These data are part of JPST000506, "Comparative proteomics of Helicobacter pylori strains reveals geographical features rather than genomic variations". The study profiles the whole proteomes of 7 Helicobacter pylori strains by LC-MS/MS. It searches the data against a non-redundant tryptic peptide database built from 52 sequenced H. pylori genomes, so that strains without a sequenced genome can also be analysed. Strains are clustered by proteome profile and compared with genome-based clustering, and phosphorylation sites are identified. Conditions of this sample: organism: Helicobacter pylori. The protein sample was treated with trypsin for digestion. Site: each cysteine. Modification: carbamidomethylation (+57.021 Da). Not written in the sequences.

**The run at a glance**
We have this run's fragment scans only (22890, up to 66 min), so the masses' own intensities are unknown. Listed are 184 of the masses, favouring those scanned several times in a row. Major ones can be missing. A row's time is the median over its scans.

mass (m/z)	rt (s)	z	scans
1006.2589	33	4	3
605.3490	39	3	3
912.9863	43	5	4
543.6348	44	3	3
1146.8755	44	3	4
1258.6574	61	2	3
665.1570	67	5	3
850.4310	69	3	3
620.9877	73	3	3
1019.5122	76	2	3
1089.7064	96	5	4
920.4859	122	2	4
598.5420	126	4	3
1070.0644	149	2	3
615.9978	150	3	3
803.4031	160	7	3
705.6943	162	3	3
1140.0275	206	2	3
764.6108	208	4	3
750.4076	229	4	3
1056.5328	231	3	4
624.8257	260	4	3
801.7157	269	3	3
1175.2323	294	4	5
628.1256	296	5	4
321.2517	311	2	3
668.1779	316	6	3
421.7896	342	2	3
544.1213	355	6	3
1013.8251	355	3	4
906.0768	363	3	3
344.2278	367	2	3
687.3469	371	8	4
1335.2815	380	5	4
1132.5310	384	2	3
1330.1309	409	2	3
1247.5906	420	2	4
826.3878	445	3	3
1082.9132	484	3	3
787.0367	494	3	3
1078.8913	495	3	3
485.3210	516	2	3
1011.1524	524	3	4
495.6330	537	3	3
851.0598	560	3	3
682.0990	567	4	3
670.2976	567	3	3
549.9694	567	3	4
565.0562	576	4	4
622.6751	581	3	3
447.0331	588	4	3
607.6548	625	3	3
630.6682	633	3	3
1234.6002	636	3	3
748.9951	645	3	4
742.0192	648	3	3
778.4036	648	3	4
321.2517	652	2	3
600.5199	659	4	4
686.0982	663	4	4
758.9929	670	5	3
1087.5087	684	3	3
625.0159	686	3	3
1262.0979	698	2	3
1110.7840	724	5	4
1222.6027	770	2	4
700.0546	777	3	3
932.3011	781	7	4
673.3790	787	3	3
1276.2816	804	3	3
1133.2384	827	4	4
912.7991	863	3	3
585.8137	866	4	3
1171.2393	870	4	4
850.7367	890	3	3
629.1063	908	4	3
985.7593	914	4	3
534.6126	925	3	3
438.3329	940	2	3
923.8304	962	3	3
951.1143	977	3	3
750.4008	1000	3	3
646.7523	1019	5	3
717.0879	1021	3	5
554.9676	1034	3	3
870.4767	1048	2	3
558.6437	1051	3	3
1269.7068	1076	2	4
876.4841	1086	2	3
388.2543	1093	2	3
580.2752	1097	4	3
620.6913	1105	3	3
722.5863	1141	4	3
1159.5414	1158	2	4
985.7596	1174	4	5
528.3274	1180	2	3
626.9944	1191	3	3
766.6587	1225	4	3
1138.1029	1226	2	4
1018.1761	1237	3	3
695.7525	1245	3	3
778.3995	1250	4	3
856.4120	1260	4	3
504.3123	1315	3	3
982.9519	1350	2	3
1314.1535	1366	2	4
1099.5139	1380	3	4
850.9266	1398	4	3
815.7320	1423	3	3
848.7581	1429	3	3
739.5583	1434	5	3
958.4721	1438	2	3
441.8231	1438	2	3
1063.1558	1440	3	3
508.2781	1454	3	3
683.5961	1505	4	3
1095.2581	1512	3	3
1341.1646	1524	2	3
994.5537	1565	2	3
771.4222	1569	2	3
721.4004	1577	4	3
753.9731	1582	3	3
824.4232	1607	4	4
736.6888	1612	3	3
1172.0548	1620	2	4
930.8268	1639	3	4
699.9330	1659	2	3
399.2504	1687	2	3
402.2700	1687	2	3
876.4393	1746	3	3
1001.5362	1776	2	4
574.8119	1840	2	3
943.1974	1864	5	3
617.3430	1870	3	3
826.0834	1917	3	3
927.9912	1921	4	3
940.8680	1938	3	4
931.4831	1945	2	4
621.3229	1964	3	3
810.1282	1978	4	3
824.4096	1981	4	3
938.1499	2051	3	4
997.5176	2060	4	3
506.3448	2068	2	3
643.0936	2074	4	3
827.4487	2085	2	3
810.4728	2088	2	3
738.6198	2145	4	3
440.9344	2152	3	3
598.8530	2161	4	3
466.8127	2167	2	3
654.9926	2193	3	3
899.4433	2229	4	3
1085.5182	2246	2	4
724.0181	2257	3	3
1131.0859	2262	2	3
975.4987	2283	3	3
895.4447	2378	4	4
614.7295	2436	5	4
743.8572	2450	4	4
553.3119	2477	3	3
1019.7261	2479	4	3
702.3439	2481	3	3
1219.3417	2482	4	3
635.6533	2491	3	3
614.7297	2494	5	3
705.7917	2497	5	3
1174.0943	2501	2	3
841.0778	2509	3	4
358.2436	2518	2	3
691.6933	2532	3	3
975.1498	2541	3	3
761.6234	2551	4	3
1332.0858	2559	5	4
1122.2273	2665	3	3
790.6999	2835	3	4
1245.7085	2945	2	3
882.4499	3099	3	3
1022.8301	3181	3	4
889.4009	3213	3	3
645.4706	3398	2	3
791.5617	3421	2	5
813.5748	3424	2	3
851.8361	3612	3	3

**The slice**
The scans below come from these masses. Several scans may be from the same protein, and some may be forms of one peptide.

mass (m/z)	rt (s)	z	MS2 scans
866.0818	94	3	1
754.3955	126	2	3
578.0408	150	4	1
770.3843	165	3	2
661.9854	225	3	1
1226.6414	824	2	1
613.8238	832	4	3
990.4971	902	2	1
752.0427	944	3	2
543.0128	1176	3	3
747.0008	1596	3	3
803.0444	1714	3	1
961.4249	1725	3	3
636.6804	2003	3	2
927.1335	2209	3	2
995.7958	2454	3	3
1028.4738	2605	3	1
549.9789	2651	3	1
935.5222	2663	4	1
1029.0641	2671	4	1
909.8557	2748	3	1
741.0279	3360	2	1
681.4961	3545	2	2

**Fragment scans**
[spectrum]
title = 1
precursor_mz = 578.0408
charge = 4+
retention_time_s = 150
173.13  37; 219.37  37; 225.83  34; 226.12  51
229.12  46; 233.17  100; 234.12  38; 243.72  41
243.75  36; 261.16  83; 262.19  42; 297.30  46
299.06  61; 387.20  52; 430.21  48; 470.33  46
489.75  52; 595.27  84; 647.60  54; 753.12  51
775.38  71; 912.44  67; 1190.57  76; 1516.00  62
Identified fragments: 775.38: y6 | 912.44: y7 | 595.27: y10(2+) | 261.16: b2 | 387.20: b4-H2O | 233.17: a2
Matches: {"IFGSIVENFIGGYHGYFFNK": "tentative"}
Source protein: Outer membrane protein (HPATCC43504_01106, A0AAD1G3Q6), if the peptide is right

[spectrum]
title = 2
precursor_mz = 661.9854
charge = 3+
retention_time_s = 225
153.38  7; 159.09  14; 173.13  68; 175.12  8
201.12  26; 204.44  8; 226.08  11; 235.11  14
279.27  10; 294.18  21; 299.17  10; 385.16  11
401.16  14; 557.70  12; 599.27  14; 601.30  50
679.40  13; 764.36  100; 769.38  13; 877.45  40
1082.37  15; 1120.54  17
Identified fragments: 175.12: y1 | 764.36: y6 | 877.45: y7 | 1120.54: y9
Matches: {"M(+15.99)SLESATKNELENAFQR": "good", "SLDDFSVVNEIYGSYFK as its M+1 isotope": "speculative"}
More than one peptide fits the precursor and some of the fragments.
Source protein: Cell division protein FstH (CV728_05950, A0A518YG46)

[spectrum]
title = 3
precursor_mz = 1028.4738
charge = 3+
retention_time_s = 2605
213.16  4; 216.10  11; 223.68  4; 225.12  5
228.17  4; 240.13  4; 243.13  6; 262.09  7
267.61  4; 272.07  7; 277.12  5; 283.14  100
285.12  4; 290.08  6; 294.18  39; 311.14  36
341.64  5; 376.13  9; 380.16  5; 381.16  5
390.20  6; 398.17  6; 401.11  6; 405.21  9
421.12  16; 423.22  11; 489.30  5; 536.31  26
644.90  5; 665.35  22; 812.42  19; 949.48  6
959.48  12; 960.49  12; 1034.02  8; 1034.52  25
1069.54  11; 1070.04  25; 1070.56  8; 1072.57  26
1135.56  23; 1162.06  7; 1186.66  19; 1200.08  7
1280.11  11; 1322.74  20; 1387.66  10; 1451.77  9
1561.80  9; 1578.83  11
Identified fragments: 294.18: y2 | 423.22: y3 | 536.31: y4 | 665.35: y5 | 812.42: y6 | 959.48: y7 | 1072.57: y8 | 1578.83: y12 | 1034.02: y16(2+) | 1069.54: y17(2+) | 311.14: b2 | 398.17: b3 | 405.21: y3-H2O | 1561.80: y12-NH3 | 380.16: b3-H2O | 283.14: a2 | 216.10: int. SQ | 225.12: int. EI-H2O | 243.13: int. EI | 262.09: int. CT | 272.07: int. CE-H2O | 277.12: int. FE | 290.08: int. CE | 376.13: int. SQC | 390.20: int. FEI | 421.12: int. CEM | 960.49: y7 M+1 | 1070.04: y17(2+) M+1
Matches: {"FYSQCEMACTNIQQHLLFFEIEFK": "firm"}
Source protein: M3 family oligoendopeptidase (F7218_01730, A0A7K1NZH6)

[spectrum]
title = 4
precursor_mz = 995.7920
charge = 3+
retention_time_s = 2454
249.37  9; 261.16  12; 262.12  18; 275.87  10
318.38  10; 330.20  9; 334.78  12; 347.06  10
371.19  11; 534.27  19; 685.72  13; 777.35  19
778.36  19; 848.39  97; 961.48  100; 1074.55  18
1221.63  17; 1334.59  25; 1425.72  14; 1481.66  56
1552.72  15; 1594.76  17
Identified fragments: 261.16: y2 | 534.27: y4 | 777.35: y6 | 848.39: y7 | 961.48: y8 | 1074.55: y9 | 1221.63: y10 | 1425.72: y12 | 262.12: b2 | 778.36: y6 M+1
Matches: {"NFNYESSFLNESQGFFILAQDCLNK": "good"}
Source protein: Plasminogen-binding protein PgbB (pgbB, O25534)

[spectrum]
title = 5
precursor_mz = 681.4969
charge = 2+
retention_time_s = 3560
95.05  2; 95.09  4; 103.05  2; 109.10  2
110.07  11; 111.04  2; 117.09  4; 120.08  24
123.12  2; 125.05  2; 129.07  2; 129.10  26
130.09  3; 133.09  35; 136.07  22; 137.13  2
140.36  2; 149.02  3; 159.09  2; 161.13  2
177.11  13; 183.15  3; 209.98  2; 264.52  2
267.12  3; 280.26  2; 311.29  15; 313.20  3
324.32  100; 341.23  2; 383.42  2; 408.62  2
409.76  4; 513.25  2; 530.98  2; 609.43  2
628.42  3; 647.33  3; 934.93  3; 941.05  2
Identified fragments: nothing assigned
Matches: unidentified

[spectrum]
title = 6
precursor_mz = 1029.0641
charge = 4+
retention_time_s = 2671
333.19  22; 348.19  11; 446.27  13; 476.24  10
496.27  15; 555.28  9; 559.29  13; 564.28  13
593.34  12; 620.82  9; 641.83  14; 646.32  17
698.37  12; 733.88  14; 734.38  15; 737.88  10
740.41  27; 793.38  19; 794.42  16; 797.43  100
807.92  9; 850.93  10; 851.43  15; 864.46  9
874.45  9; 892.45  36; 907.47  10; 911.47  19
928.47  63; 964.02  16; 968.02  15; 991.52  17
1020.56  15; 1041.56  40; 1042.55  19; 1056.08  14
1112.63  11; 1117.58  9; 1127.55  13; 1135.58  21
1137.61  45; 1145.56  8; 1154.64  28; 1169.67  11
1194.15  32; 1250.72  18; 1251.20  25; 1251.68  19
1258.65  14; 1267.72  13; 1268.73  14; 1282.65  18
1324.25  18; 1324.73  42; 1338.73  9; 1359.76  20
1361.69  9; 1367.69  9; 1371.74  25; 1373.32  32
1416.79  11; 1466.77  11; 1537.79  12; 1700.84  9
Identified fragments: 476.24: y4 | 1367.69: y11 | 1537.79: y13 | 1700.84: y14 | 850.93: y14(2+) | 907.47: y15(2+) | 964.02: y16(2+) | 1020.56: y17(2+) | 864.46: b8 | 851.43: y14(2+) M+1
Matches: {"MSKSAIFVVSGFLAFLLYVLLLYGLLLERHNEEAEK": "tentative"}
Source protein: a variant or close relative of TonB C-terminal domain-containing protein (HG562_05480, A0AAE7TRK9), if the peptide is right

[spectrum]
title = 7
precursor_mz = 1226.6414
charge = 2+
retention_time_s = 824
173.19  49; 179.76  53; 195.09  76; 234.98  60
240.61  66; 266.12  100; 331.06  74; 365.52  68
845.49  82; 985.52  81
Identified fragments: 845.49: y7 | 195.09: b2 | 266.12: b3
Matches: {"GHAFLSQTDTEVIAHLLEETLK": "tentative"}
Source protein: Glutamine--fructose-6-phosphate aminotransferase [isomerizing] (glmS, O26060), if the peptide is right

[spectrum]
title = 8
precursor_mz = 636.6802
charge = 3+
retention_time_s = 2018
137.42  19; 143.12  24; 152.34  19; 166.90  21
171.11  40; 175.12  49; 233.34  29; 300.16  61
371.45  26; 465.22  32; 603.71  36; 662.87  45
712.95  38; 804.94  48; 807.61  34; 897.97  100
Identified fragments: 175.12: y1 | 804.94: y13(2+) | 897.97: y15(2+) | 171.11: b2 | 300.16: b3 | 143.12: a2
Matches: {"LGEIGDIRDILIYFDR": "good"}
Source protein: HaeIII family restriction endonuclease (HGK51_04155, A0ABD7CDD4)

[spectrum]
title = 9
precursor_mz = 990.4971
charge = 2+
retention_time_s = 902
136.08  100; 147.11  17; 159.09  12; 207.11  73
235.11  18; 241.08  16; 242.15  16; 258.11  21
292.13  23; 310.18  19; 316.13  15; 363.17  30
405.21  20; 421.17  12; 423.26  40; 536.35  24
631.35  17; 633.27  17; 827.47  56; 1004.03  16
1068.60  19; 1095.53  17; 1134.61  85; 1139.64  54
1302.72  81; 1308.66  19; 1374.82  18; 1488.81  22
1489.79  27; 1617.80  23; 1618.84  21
Identified fragments: 147.11: y1 | 310.18: y2 | 423.26: y3 | 536.35: y4 | 827.47: y6 | 1068.60: y8 | 1139.64: y9 | 1302.72: y10 | 1488.81: y11 | 235.11: b2 | 363.17: b3 | 207.11: a2 | 242.15: int. QI | 258.11: int. QE | 292.13: int. YQ | 316.13: int. EW | 405.21: int. QIY | 421.17: int. YQE | 136.08: Imm-Y | 159.09: Imm-W
Matches: {"AYQEWYAQIYQILYK": "firm"}
Source protein: TonB C-terminal domain-containing protein (HG562_05480, A0AAE7TRK9)

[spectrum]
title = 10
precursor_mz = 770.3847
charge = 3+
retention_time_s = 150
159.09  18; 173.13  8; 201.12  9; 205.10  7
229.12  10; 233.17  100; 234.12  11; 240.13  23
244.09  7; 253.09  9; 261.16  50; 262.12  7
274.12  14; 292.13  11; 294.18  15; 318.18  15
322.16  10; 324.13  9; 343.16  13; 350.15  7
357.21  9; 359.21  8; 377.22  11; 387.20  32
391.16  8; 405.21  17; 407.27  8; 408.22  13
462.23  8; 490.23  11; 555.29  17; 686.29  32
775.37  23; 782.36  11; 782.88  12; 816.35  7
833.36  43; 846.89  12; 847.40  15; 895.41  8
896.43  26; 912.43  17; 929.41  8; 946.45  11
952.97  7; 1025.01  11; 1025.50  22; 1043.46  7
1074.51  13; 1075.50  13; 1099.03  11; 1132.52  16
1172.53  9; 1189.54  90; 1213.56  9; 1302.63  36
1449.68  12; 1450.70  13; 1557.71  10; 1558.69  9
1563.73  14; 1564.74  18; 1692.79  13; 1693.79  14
Identified fragments: 408.22: y3 | 555.29: y4 | 775.37: y6 | 912.43: y7 | 1075.50: y8 | 1132.52: y9 | 1189.54: y10 | 1302.63: y11 | 1449.68: y12 | 1563.73: y13 | 782.36: y13(2+) | 1692.79: y14 | 846.89: y14(2+) | 896.43: y15(2+) | 952.97: y16(2+) | 261.16: b2 | 318.18: b3 | 405.21: b4 | 1025.01: b18(2+) | 895.41: y7-NH3 | 387.20: b4-H2O | 233.17: a2 | 173.13: int. SI-CO | 201.12: int. SI | 205.10: int. FG | 229.12: int. VE | 234.12: int. NF-CO | 244.09: int. EN | 262.12: int. NF | 274.12: int. FGS-H2O | 292.13: int. FGS | 343.16: int. VEN | 357.21: int. GSIV | 391.16: int. ENF | 490.23: int. VENF | 847.40: y14(2+) M+1 | 1025.50: b18(2+) M+1 | 1564.74: y13 M+1 | 1693.79: y14 M+1
Matches: {"IFGSIVENFIGGYHGYFFNK": "firm"}
Source protein: Outer membrane protein (HPATCC43504_01106, A0AAD1G3Q6)

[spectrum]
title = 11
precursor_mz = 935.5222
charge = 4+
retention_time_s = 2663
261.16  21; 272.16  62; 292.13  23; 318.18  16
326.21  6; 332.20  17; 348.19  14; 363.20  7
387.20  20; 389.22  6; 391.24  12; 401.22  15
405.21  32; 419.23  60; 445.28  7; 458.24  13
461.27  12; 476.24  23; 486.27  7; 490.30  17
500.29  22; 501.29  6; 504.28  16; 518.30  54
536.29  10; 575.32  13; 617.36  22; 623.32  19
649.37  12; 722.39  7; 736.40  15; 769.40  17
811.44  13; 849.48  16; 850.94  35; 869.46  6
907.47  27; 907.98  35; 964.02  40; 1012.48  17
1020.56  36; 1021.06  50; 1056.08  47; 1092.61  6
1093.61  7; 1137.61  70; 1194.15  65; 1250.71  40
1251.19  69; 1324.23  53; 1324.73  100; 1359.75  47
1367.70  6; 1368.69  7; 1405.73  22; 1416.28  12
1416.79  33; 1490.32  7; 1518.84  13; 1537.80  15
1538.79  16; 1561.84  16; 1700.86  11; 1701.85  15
Identified fragments: 476.24: y4 | 1012.48: y8 | 1367.70: y11 | 1537.80: y13 | 769.40: y13(2+) | 1700.86: y14 | 850.94: y14(2+) | 907.47: y15(2+) | 964.02: y16(2+) | 1020.56: y17(2+) | 1056.08: y18(2+) | 1137.61: y19(2+) | 1194.15: y20(2+) | 1250.71: y21(2+) | 1324.23: y22(2+) | 1359.75: y23(2+) | 1416.28: y24(2+) | 1561.84: y27(2+) | 272.16: b3 | 419.23: b4 | 518.30: b5 | 617.36: b6 | 1092.61: b11 | 401.22: b4-H2O | 500.29: b5-H2O | 391.24: a4 | 490.30: a5 | 261.16: int. IF | 292.13: int. SGF | 318.18: int. GFL | 332.20: int. AIF | 348.19: int. LYA | 389.22: int. GFLA | 405.21: int. SGFL | 445.28: int. LAFL | 461.27: int. LLYA | 536.29: int. LERH | 907.98: y15(2+) M+1 | 1021.06: y17(2+) M+1 | 1093.61: b11 M+1 | 1324.73: y22(2+) M+1 | 1368.69: y11 M+1 | 1416.79: y24(2+) M+1 | 1538.79: y13 M+1 | 1701.85: y14 M+1
Matches: {"SAIFVVSGFLAFLLYALLLYGLLLERHNEEAEK": "firm"}
Source protein: TonB C-terminal domain-containing protein (HG562_05480, A0AAE7TRK9)

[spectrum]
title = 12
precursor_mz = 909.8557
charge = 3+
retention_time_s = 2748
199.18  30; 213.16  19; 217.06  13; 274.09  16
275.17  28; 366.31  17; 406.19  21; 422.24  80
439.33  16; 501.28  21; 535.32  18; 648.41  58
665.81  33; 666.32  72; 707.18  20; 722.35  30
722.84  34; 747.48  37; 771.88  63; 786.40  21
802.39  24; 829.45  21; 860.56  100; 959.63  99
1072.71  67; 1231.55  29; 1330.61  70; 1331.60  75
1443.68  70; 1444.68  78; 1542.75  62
Identified fragments: 275.17: y3 | 422.24: y4 | 535.32: y5 | 648.41: y6 | 747.48: y7 | 860.56: y8 | 959.63: y9 | 1072.71: y10 | 1231.55: b10 | 1330.61: b11 | 665.81: b11(2+) | 1443.68: b12 | 722.35: b12(2+) | 1542.75: b13 | 771.88: b13(2+) | 213.16: int. VI | 439.33: int. IVLL | 1331.60: b11 M+1 | 1444.68: b12 M+1
Matches: {"(+42.01)-MGGFTSVWHWVIVLLVIVLLFGAK": "firm"}
Source protein: Sec-independent protein translocase protein TatA (tatA, A0A1Q9JBH0)

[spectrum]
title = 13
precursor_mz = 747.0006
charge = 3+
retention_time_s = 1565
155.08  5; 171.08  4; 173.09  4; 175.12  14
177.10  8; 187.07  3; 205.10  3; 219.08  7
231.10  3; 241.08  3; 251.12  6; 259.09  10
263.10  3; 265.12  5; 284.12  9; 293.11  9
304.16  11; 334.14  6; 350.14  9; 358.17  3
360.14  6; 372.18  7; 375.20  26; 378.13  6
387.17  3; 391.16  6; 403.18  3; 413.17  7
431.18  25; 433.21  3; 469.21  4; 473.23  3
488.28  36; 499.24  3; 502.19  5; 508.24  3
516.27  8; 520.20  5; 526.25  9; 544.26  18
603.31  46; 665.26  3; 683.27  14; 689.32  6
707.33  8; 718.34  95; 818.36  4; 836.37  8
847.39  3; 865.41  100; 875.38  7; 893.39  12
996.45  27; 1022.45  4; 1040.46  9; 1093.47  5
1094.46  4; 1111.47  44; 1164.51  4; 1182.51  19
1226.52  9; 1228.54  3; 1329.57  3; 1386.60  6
Identified fragments: nothing assigned
Matches: not identified

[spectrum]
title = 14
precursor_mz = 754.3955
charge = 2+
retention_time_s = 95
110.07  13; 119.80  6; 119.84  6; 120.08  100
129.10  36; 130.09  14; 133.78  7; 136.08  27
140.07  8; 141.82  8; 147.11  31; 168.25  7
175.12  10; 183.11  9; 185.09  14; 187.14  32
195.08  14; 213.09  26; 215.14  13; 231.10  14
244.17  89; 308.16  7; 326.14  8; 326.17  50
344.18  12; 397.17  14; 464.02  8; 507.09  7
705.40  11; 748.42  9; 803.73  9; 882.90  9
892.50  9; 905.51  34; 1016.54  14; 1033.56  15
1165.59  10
Identified fragments: 147.11: y1 | 244.17: y2 | 705.40: y6 | 905.51: y8 | 1033.56: y9 | 231.10: b2 | 344.18: b3 | 129.10: y1-H2O | 130.09: y1-NH3 | 1016.54: y9-NH3 | 213.09: b2-H2O | 326.17: b3-H2O | 187.14: int. TL-CO | 215.14: int. TL | 120.08: Imm-F
Matches: {"ETLMQSLFNSIPK": "firm"}
Source protein: Carbon-nitrogen hydrolase family protein (RGC53_01745, A0AAW8XDX6)

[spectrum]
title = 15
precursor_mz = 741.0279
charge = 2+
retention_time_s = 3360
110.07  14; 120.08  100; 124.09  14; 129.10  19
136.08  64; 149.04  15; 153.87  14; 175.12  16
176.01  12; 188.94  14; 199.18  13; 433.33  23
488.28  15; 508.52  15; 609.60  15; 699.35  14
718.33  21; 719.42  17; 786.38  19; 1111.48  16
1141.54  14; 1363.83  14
Identified fragments: nothing assigned
Matches: no confident match

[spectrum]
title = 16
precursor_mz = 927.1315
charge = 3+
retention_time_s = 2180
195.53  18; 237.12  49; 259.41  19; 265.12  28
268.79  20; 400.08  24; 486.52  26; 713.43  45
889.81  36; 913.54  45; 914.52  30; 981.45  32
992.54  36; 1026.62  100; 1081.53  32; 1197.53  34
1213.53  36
Identified fragments: 713.43: y6 | 913.54: y8 | 1026.62: y9 | 265.12: b2 | 237.12: a2
Matches: {"TYLYAMDLLDYNNYLSIENPIIK": "tentative"}
Source protein: Cag pathogenicity island protein (HP0522, Q75XQ7), if the peptide is right

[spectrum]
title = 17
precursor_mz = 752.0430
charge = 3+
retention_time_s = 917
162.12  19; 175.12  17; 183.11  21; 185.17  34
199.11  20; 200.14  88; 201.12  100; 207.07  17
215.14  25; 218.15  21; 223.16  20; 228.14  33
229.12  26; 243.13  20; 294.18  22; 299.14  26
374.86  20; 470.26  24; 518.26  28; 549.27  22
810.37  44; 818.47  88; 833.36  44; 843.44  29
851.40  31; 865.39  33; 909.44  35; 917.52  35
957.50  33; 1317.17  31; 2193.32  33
Identified fragments: nothing assigned
Matches: no reliable match

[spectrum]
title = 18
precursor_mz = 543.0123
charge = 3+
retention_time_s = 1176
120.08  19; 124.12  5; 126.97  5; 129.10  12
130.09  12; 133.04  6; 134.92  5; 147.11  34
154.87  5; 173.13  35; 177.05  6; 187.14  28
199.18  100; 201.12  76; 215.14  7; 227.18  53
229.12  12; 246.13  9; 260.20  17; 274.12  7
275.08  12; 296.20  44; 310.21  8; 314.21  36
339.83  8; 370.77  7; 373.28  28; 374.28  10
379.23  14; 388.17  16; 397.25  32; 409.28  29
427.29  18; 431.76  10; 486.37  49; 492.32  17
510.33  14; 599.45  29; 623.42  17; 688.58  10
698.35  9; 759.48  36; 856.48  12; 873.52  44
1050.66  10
Identified fragments: 147.11: y1 | 260.20: y2 | 373.28: y3 | 187.14: y3(2+) | 486.37: y4 | 599.45: y5 | 759.48: y6 | 873.52: y7 | 227.18: b2 | 314.21: b3 | 427.29: b4 | 129.10: y1-H2O | 130.09: y1-NH3 | 296.20: b3-H2O | 409.28: b4-H2O | 623.42: b6-H2O | 199.18: a2 | 173.13: int. LS-CO | 201.12: int. LS | 215.14: int. IT | 246.13: int. CI-CO | 274.12: int. CI | 275.08: int. NC | 388.17: int. LNC | 133.04: Imm-C(cam)
Matches: {"LLSLITLNCIILLK": "firm"}
Source protein: Putative L-lactate dehydrogenase subunit YkgG (BCM300_00142, A0A238GTJ9)

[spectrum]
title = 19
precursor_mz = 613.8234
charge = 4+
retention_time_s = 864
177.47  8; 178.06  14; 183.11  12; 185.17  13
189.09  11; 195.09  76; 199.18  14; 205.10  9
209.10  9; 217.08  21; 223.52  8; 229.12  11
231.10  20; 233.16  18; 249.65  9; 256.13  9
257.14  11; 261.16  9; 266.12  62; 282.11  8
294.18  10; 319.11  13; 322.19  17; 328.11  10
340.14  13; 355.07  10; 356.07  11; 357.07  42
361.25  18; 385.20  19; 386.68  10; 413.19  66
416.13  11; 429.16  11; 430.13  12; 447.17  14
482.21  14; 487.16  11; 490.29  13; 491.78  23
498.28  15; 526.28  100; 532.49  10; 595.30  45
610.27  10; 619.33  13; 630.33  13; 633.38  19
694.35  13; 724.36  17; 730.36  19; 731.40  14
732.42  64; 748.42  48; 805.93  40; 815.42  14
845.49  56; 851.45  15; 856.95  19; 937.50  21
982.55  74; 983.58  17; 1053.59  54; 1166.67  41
Identified fragments: 361.25: y3 | 490.29: y4 | 619.33: y5 | 732.42: y6 | 845.49: y7 | 982.55: y8 | 491.78: y8(2+) | 1053.59: y9 | 1166.67: y10 | 633.38: y11(2+) | 748.42: y13(2+) | 805.93: y14(2+) | 195.09: b2 | 266.12: b3 | 413.19: b4 | 526.28: b5 | 595.30: b6-H2O | 385.20: a4 | 498.28: a5 | 189.09: int. TD-CO | 209.10: int. HA | 217.08: int. TD | 229.12: int. EV | 231.10: int. TE | 233.16: int. FL-CO | 261.16: int. FL | 322.19: int. IAH | 447.17: int. TDTE
Matches: {"GHAFLSQTDTEVIAHLLEETLK": "firm"}
Source protein: Glutamine--fructose-6-phosphate aminotransferase [isomerizing] (glmS, O26060)

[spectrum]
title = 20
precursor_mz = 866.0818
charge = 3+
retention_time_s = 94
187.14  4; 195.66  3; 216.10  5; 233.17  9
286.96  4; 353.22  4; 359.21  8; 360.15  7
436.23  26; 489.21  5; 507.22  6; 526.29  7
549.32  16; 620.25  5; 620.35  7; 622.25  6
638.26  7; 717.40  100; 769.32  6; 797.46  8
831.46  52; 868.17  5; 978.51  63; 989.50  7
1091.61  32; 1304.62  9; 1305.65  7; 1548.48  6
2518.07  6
Identified fragments: 436.23: y3 | 549.32: y4 | 620.35: y5 | 717.40: y6 | 359.21: y6(2+) | 831.46: y7 | 978.51: y8 | 1091.61: y9 | 360.15: b4 | 507.22: b5 | 638.26: b6 | 489.21: b5-H2O | 620.25: b6-H2O | 216.10: int. SQ
Matches: {"GSQSFMFGYGAGTDVLFNPAIFNR": "good"}
Source protein: Uncharacterized protein (BIZ48_00040, A0A086RS75)

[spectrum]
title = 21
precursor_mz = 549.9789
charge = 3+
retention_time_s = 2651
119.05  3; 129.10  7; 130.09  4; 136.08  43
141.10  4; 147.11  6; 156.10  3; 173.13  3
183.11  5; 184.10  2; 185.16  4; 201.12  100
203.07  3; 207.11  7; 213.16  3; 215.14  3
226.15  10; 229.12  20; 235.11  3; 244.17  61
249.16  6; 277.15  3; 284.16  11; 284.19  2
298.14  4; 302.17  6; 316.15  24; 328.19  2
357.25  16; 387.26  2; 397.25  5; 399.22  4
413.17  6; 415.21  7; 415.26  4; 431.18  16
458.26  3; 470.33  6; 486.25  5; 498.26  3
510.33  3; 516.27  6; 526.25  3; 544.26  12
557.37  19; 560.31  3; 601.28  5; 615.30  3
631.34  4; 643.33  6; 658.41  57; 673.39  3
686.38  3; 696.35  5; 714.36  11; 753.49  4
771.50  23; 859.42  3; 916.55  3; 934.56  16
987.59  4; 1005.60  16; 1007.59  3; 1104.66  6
Identified fragments: 147.11: y1 | 244.17: y2 | 357.25: y3 | 470.33: y4 | 557.37: y5 | 658.41: y6 | 771.50: y7 | 934.56: y8 | 1005.60: y9 | 1104.66: y10 | 229.12: b2 | 316.15: b3 | 431.18: b4 | 544.26: b5 | 643.33: b6 | 714.36: b7 | 129.10: y1-H2O | 130.09: y1-NH3 | 226.15: y2-H2O | 753.49: y7-H2O | 916.55: y8-H2O | 987.59: y9-H2O | 298.14: b3-H2O | 413.17: b4-H2O | 526.25: b5-H2O | 696.35: b7-H2O | 859.42: b8-H2O | 201.12: a2 | 516.27: a5 | 185.16: int. IV-CO | 203.07: int. SD | 207.11: int. AY-CO | 213.16: int. IV | 215.14: int. LT | 235.11: int. AY | 249.16: int. YL-CO | 277.15: int. YL | 284.16: int. LTS-H2O | 302.17: int. LTS | 328.19: int. DIV | 399.22: int. DIVA | 136.08: Imm-Y
Matches: {"DLSDIVAYLTSILPK": "firm"}
Source protein: Cytochrome C (CV728_08190, A0A518YH51)

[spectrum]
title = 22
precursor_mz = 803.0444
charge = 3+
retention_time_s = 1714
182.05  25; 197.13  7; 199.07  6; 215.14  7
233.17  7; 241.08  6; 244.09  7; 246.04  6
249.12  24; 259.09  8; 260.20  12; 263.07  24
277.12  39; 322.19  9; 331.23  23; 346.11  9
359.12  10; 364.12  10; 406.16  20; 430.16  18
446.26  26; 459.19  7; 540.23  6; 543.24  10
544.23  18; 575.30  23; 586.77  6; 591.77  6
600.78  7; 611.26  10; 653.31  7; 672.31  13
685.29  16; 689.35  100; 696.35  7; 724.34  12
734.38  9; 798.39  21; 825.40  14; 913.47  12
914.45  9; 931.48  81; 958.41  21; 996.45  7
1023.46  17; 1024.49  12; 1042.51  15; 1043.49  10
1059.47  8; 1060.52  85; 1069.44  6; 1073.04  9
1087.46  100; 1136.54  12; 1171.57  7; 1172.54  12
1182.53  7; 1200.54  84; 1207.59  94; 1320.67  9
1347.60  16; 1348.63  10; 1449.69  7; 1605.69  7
Identified fragments: 260.20: y2 | 331.23: y3 | 446.26: y4 | 575.30: y5 | 689.35: y6 | 931.48: y8 | 1060.52: y9 | 1207.59: y10 | 1320.67: y11 | 1073.04: y18(2+) | 263.07: b2 | 364.12: b3 | 685.29: b6 | 798.39: b7 | 958.41: b8 | 1087.46: b9 | 544.23: b9(2+) | 1200.54: b10 | 600.78: b10(2+) | 1347.60: b11 | 1605.69: b13 | 672.31: y6-NH3 | 913.47: y8-H2O | 914.45: y8-NH3 | 1042.51: y9-H2O | 1043.49: y9-NH3 | 199.07: b2-CH4SO | 346.11: b3-H2O | 459.19: b4-H2O | 734.38: b7-CH4SO | 1023.46: b9-CH4SO | 1069.44: b9-H2O | 1136.54: b10-CH4SO | 1182.53: b10-H2O | 591.77: b10-H2O(2+) | 1059.47: a9 | 1172.54: a10 | 197.13: int. TI-H2O | 215.14: int. TI | 241.08: int. EE-H2O | 244.09: int. NE | 249.12: int. FE-CO | 259.09: int. EE | 277.12: int. FE | 322.19: int. IAH | 359.12: int. NED | 406.16: int. FEE | 430.16: int. NEDA | 540.23: int. HLCE
Matches: {"DM(+15.99)TIAHLCEIFEEINEDALK": "firm"}
Source protein: 2-oxoacid:ferredoxin oxidoreductase subunit alpha (RGC53_05220, A0A293SDE7)

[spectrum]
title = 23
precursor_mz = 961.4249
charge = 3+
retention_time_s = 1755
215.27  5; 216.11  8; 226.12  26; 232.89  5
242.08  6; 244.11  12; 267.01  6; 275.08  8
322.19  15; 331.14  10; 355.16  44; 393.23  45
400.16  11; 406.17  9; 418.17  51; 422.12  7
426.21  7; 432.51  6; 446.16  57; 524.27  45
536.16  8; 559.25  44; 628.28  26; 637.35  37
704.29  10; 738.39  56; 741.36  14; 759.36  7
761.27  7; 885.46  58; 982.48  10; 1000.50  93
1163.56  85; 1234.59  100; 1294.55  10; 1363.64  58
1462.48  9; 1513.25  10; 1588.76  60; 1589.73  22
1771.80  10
Identified fragments: 322.19: y2 | 393.23: y3 | 524.27: y4 | 637.35: y5 | 738.39: y6 | 885.46: y7 | 1000.50: y8 | 1163.56: y9 | 1234.59: y10 | 1363.64: y11 | 1588.76: y13 | 446.16: b4 | 559.25: b5 | 759.36: b7 | 982.48: y8-H2O | 242.08: b3-H2O | 628.28: b6-H2O | 741.36: b7-H2O | 418.17: a4 | 216.11: int. GW-CO | 226.12: int. PQ | 244.11: int. GW | 275.08: int. CN | 331.14: int. SGW | 355.16: int. PQE | 422.12: int. CTC | 536.16: int. CTCN | 704.29: int. PQEAYD
Matches: {"DSGWISLCTCNPQEAYDFTLMAFR": "firm"}
Source protein: a variant or close relative of 2-oxoacid:ferredoxin oxidoreductase subunit alpha (RGC53_05220, A0A293SDE7)

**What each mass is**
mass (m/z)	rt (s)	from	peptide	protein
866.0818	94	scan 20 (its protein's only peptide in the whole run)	GSQSFMFGYGAGTDVLFNPAIFNR	Uncharacterized protein (A0A086RS75) (rests on one peptide)
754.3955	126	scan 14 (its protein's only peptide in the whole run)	ETLMQSLFNSIPK	Carbon-nitrogen hydrolase family protein (A0AAW8XDX6) (rests on one peptide)
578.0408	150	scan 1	IFGSIVENFIGGYHGYFFNK (uncertain)	Outer membrane protein (A0AAD1G3Q6), if the peptide is right
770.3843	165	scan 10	IFGSIVENFIGGYHGYFFNK	Outer membrane protein (A0AAD1G3Q6)
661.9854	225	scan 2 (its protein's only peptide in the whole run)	M(+15.99)SLESATKNELENAFQR	Cell division protein FstH (A0A518YG46) (rests on one peptide)
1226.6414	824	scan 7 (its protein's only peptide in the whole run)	GHAFLSQTDTEVIAHLLEETLK (uncertain)	glmS, if the peptide is right (rests on one peptide)
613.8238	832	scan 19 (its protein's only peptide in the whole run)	GHAFLSQTDTEVIAHLLEETLK	glmS (rests on one peptide)
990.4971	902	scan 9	AYQEWYAQIYQILYK	TonB C-terminal domain-containing protein (A0AAE7TRK9)
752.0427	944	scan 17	unlabelled	-
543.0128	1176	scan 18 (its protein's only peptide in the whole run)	LLSLITLNCIILLK	Putative L-lactate dehydrogenase subunit YkgG (A0A238GTJ9) (rests on one peptide)
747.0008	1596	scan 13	unlabelled	-
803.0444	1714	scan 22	DM(+15.99)TIAHLCEIFEEINEDALK	2-oxoacid:ferredoxin oxidoreductase subunit alpha (A0A293SDE7)
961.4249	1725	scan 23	DSGWISLCTCNPQEAYDFTLMAFR	a variant or close relative of 2-oxoacid:ferredoxin oxidoreductase subunit alpha (A0A293SDE7)
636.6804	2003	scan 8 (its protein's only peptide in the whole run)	LGEIGDIRDILIYFDR	HaeIII family restriction endonuclease (A0ABD7CDD4) (rests on one peptide)
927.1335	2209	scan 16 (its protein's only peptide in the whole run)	TYLYAMDLLDYNNYLSIENPIIK (uncertain)	Cag pathogenicity island protein (Q75XQ7), if the peptide is right (rests on one peptide)
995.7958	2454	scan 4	NFNYESSFLNESQGFFILAQDCLNK	pgbB
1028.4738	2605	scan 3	FYSQCEMACTNIQQHLLFFEIEFK	M3 family oligoendopeptidase (A0A7K1NZH6)
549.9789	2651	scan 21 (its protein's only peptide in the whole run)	DLSDIVAYLTSILPK	Cytochrome C (A0A518YH51) (rests on one peptide)
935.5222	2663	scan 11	SAIFVVSGFLAFLLYALLLYGLLLERHNEEAEK	TonB C-terminal domain-containing protein (A0AAE7TRK9)
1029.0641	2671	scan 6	MSKSAIFVVSGFLAFLLYVLLLYGLLLERHNEEAEK (uncertain)	a variant or close relative of TonB C-terminal domain-containing protein (A0AAE7TRK9), if the peptide is right
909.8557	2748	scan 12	(+42.01)-MGGFTSVWHWVIVLLVIVLLFGAK	tatA
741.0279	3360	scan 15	unlabelled	-
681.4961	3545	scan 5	unlabelled	-

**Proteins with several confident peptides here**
- Scans 9 and 11: 2 peptides of TonB C-terminal domain-containing protein (HG562_05480, A0AAE7TRK9). These scans cover residues 4-36 and 181-195 of its 269 residues. Scan 6 may belong here too.
- Scans 22 and 23: 2 peptides of 2-oxoacid:ferredoxin oxidoreductase subunit alpha (RGC53_05220, A0A293SDE7) or of its close relatives.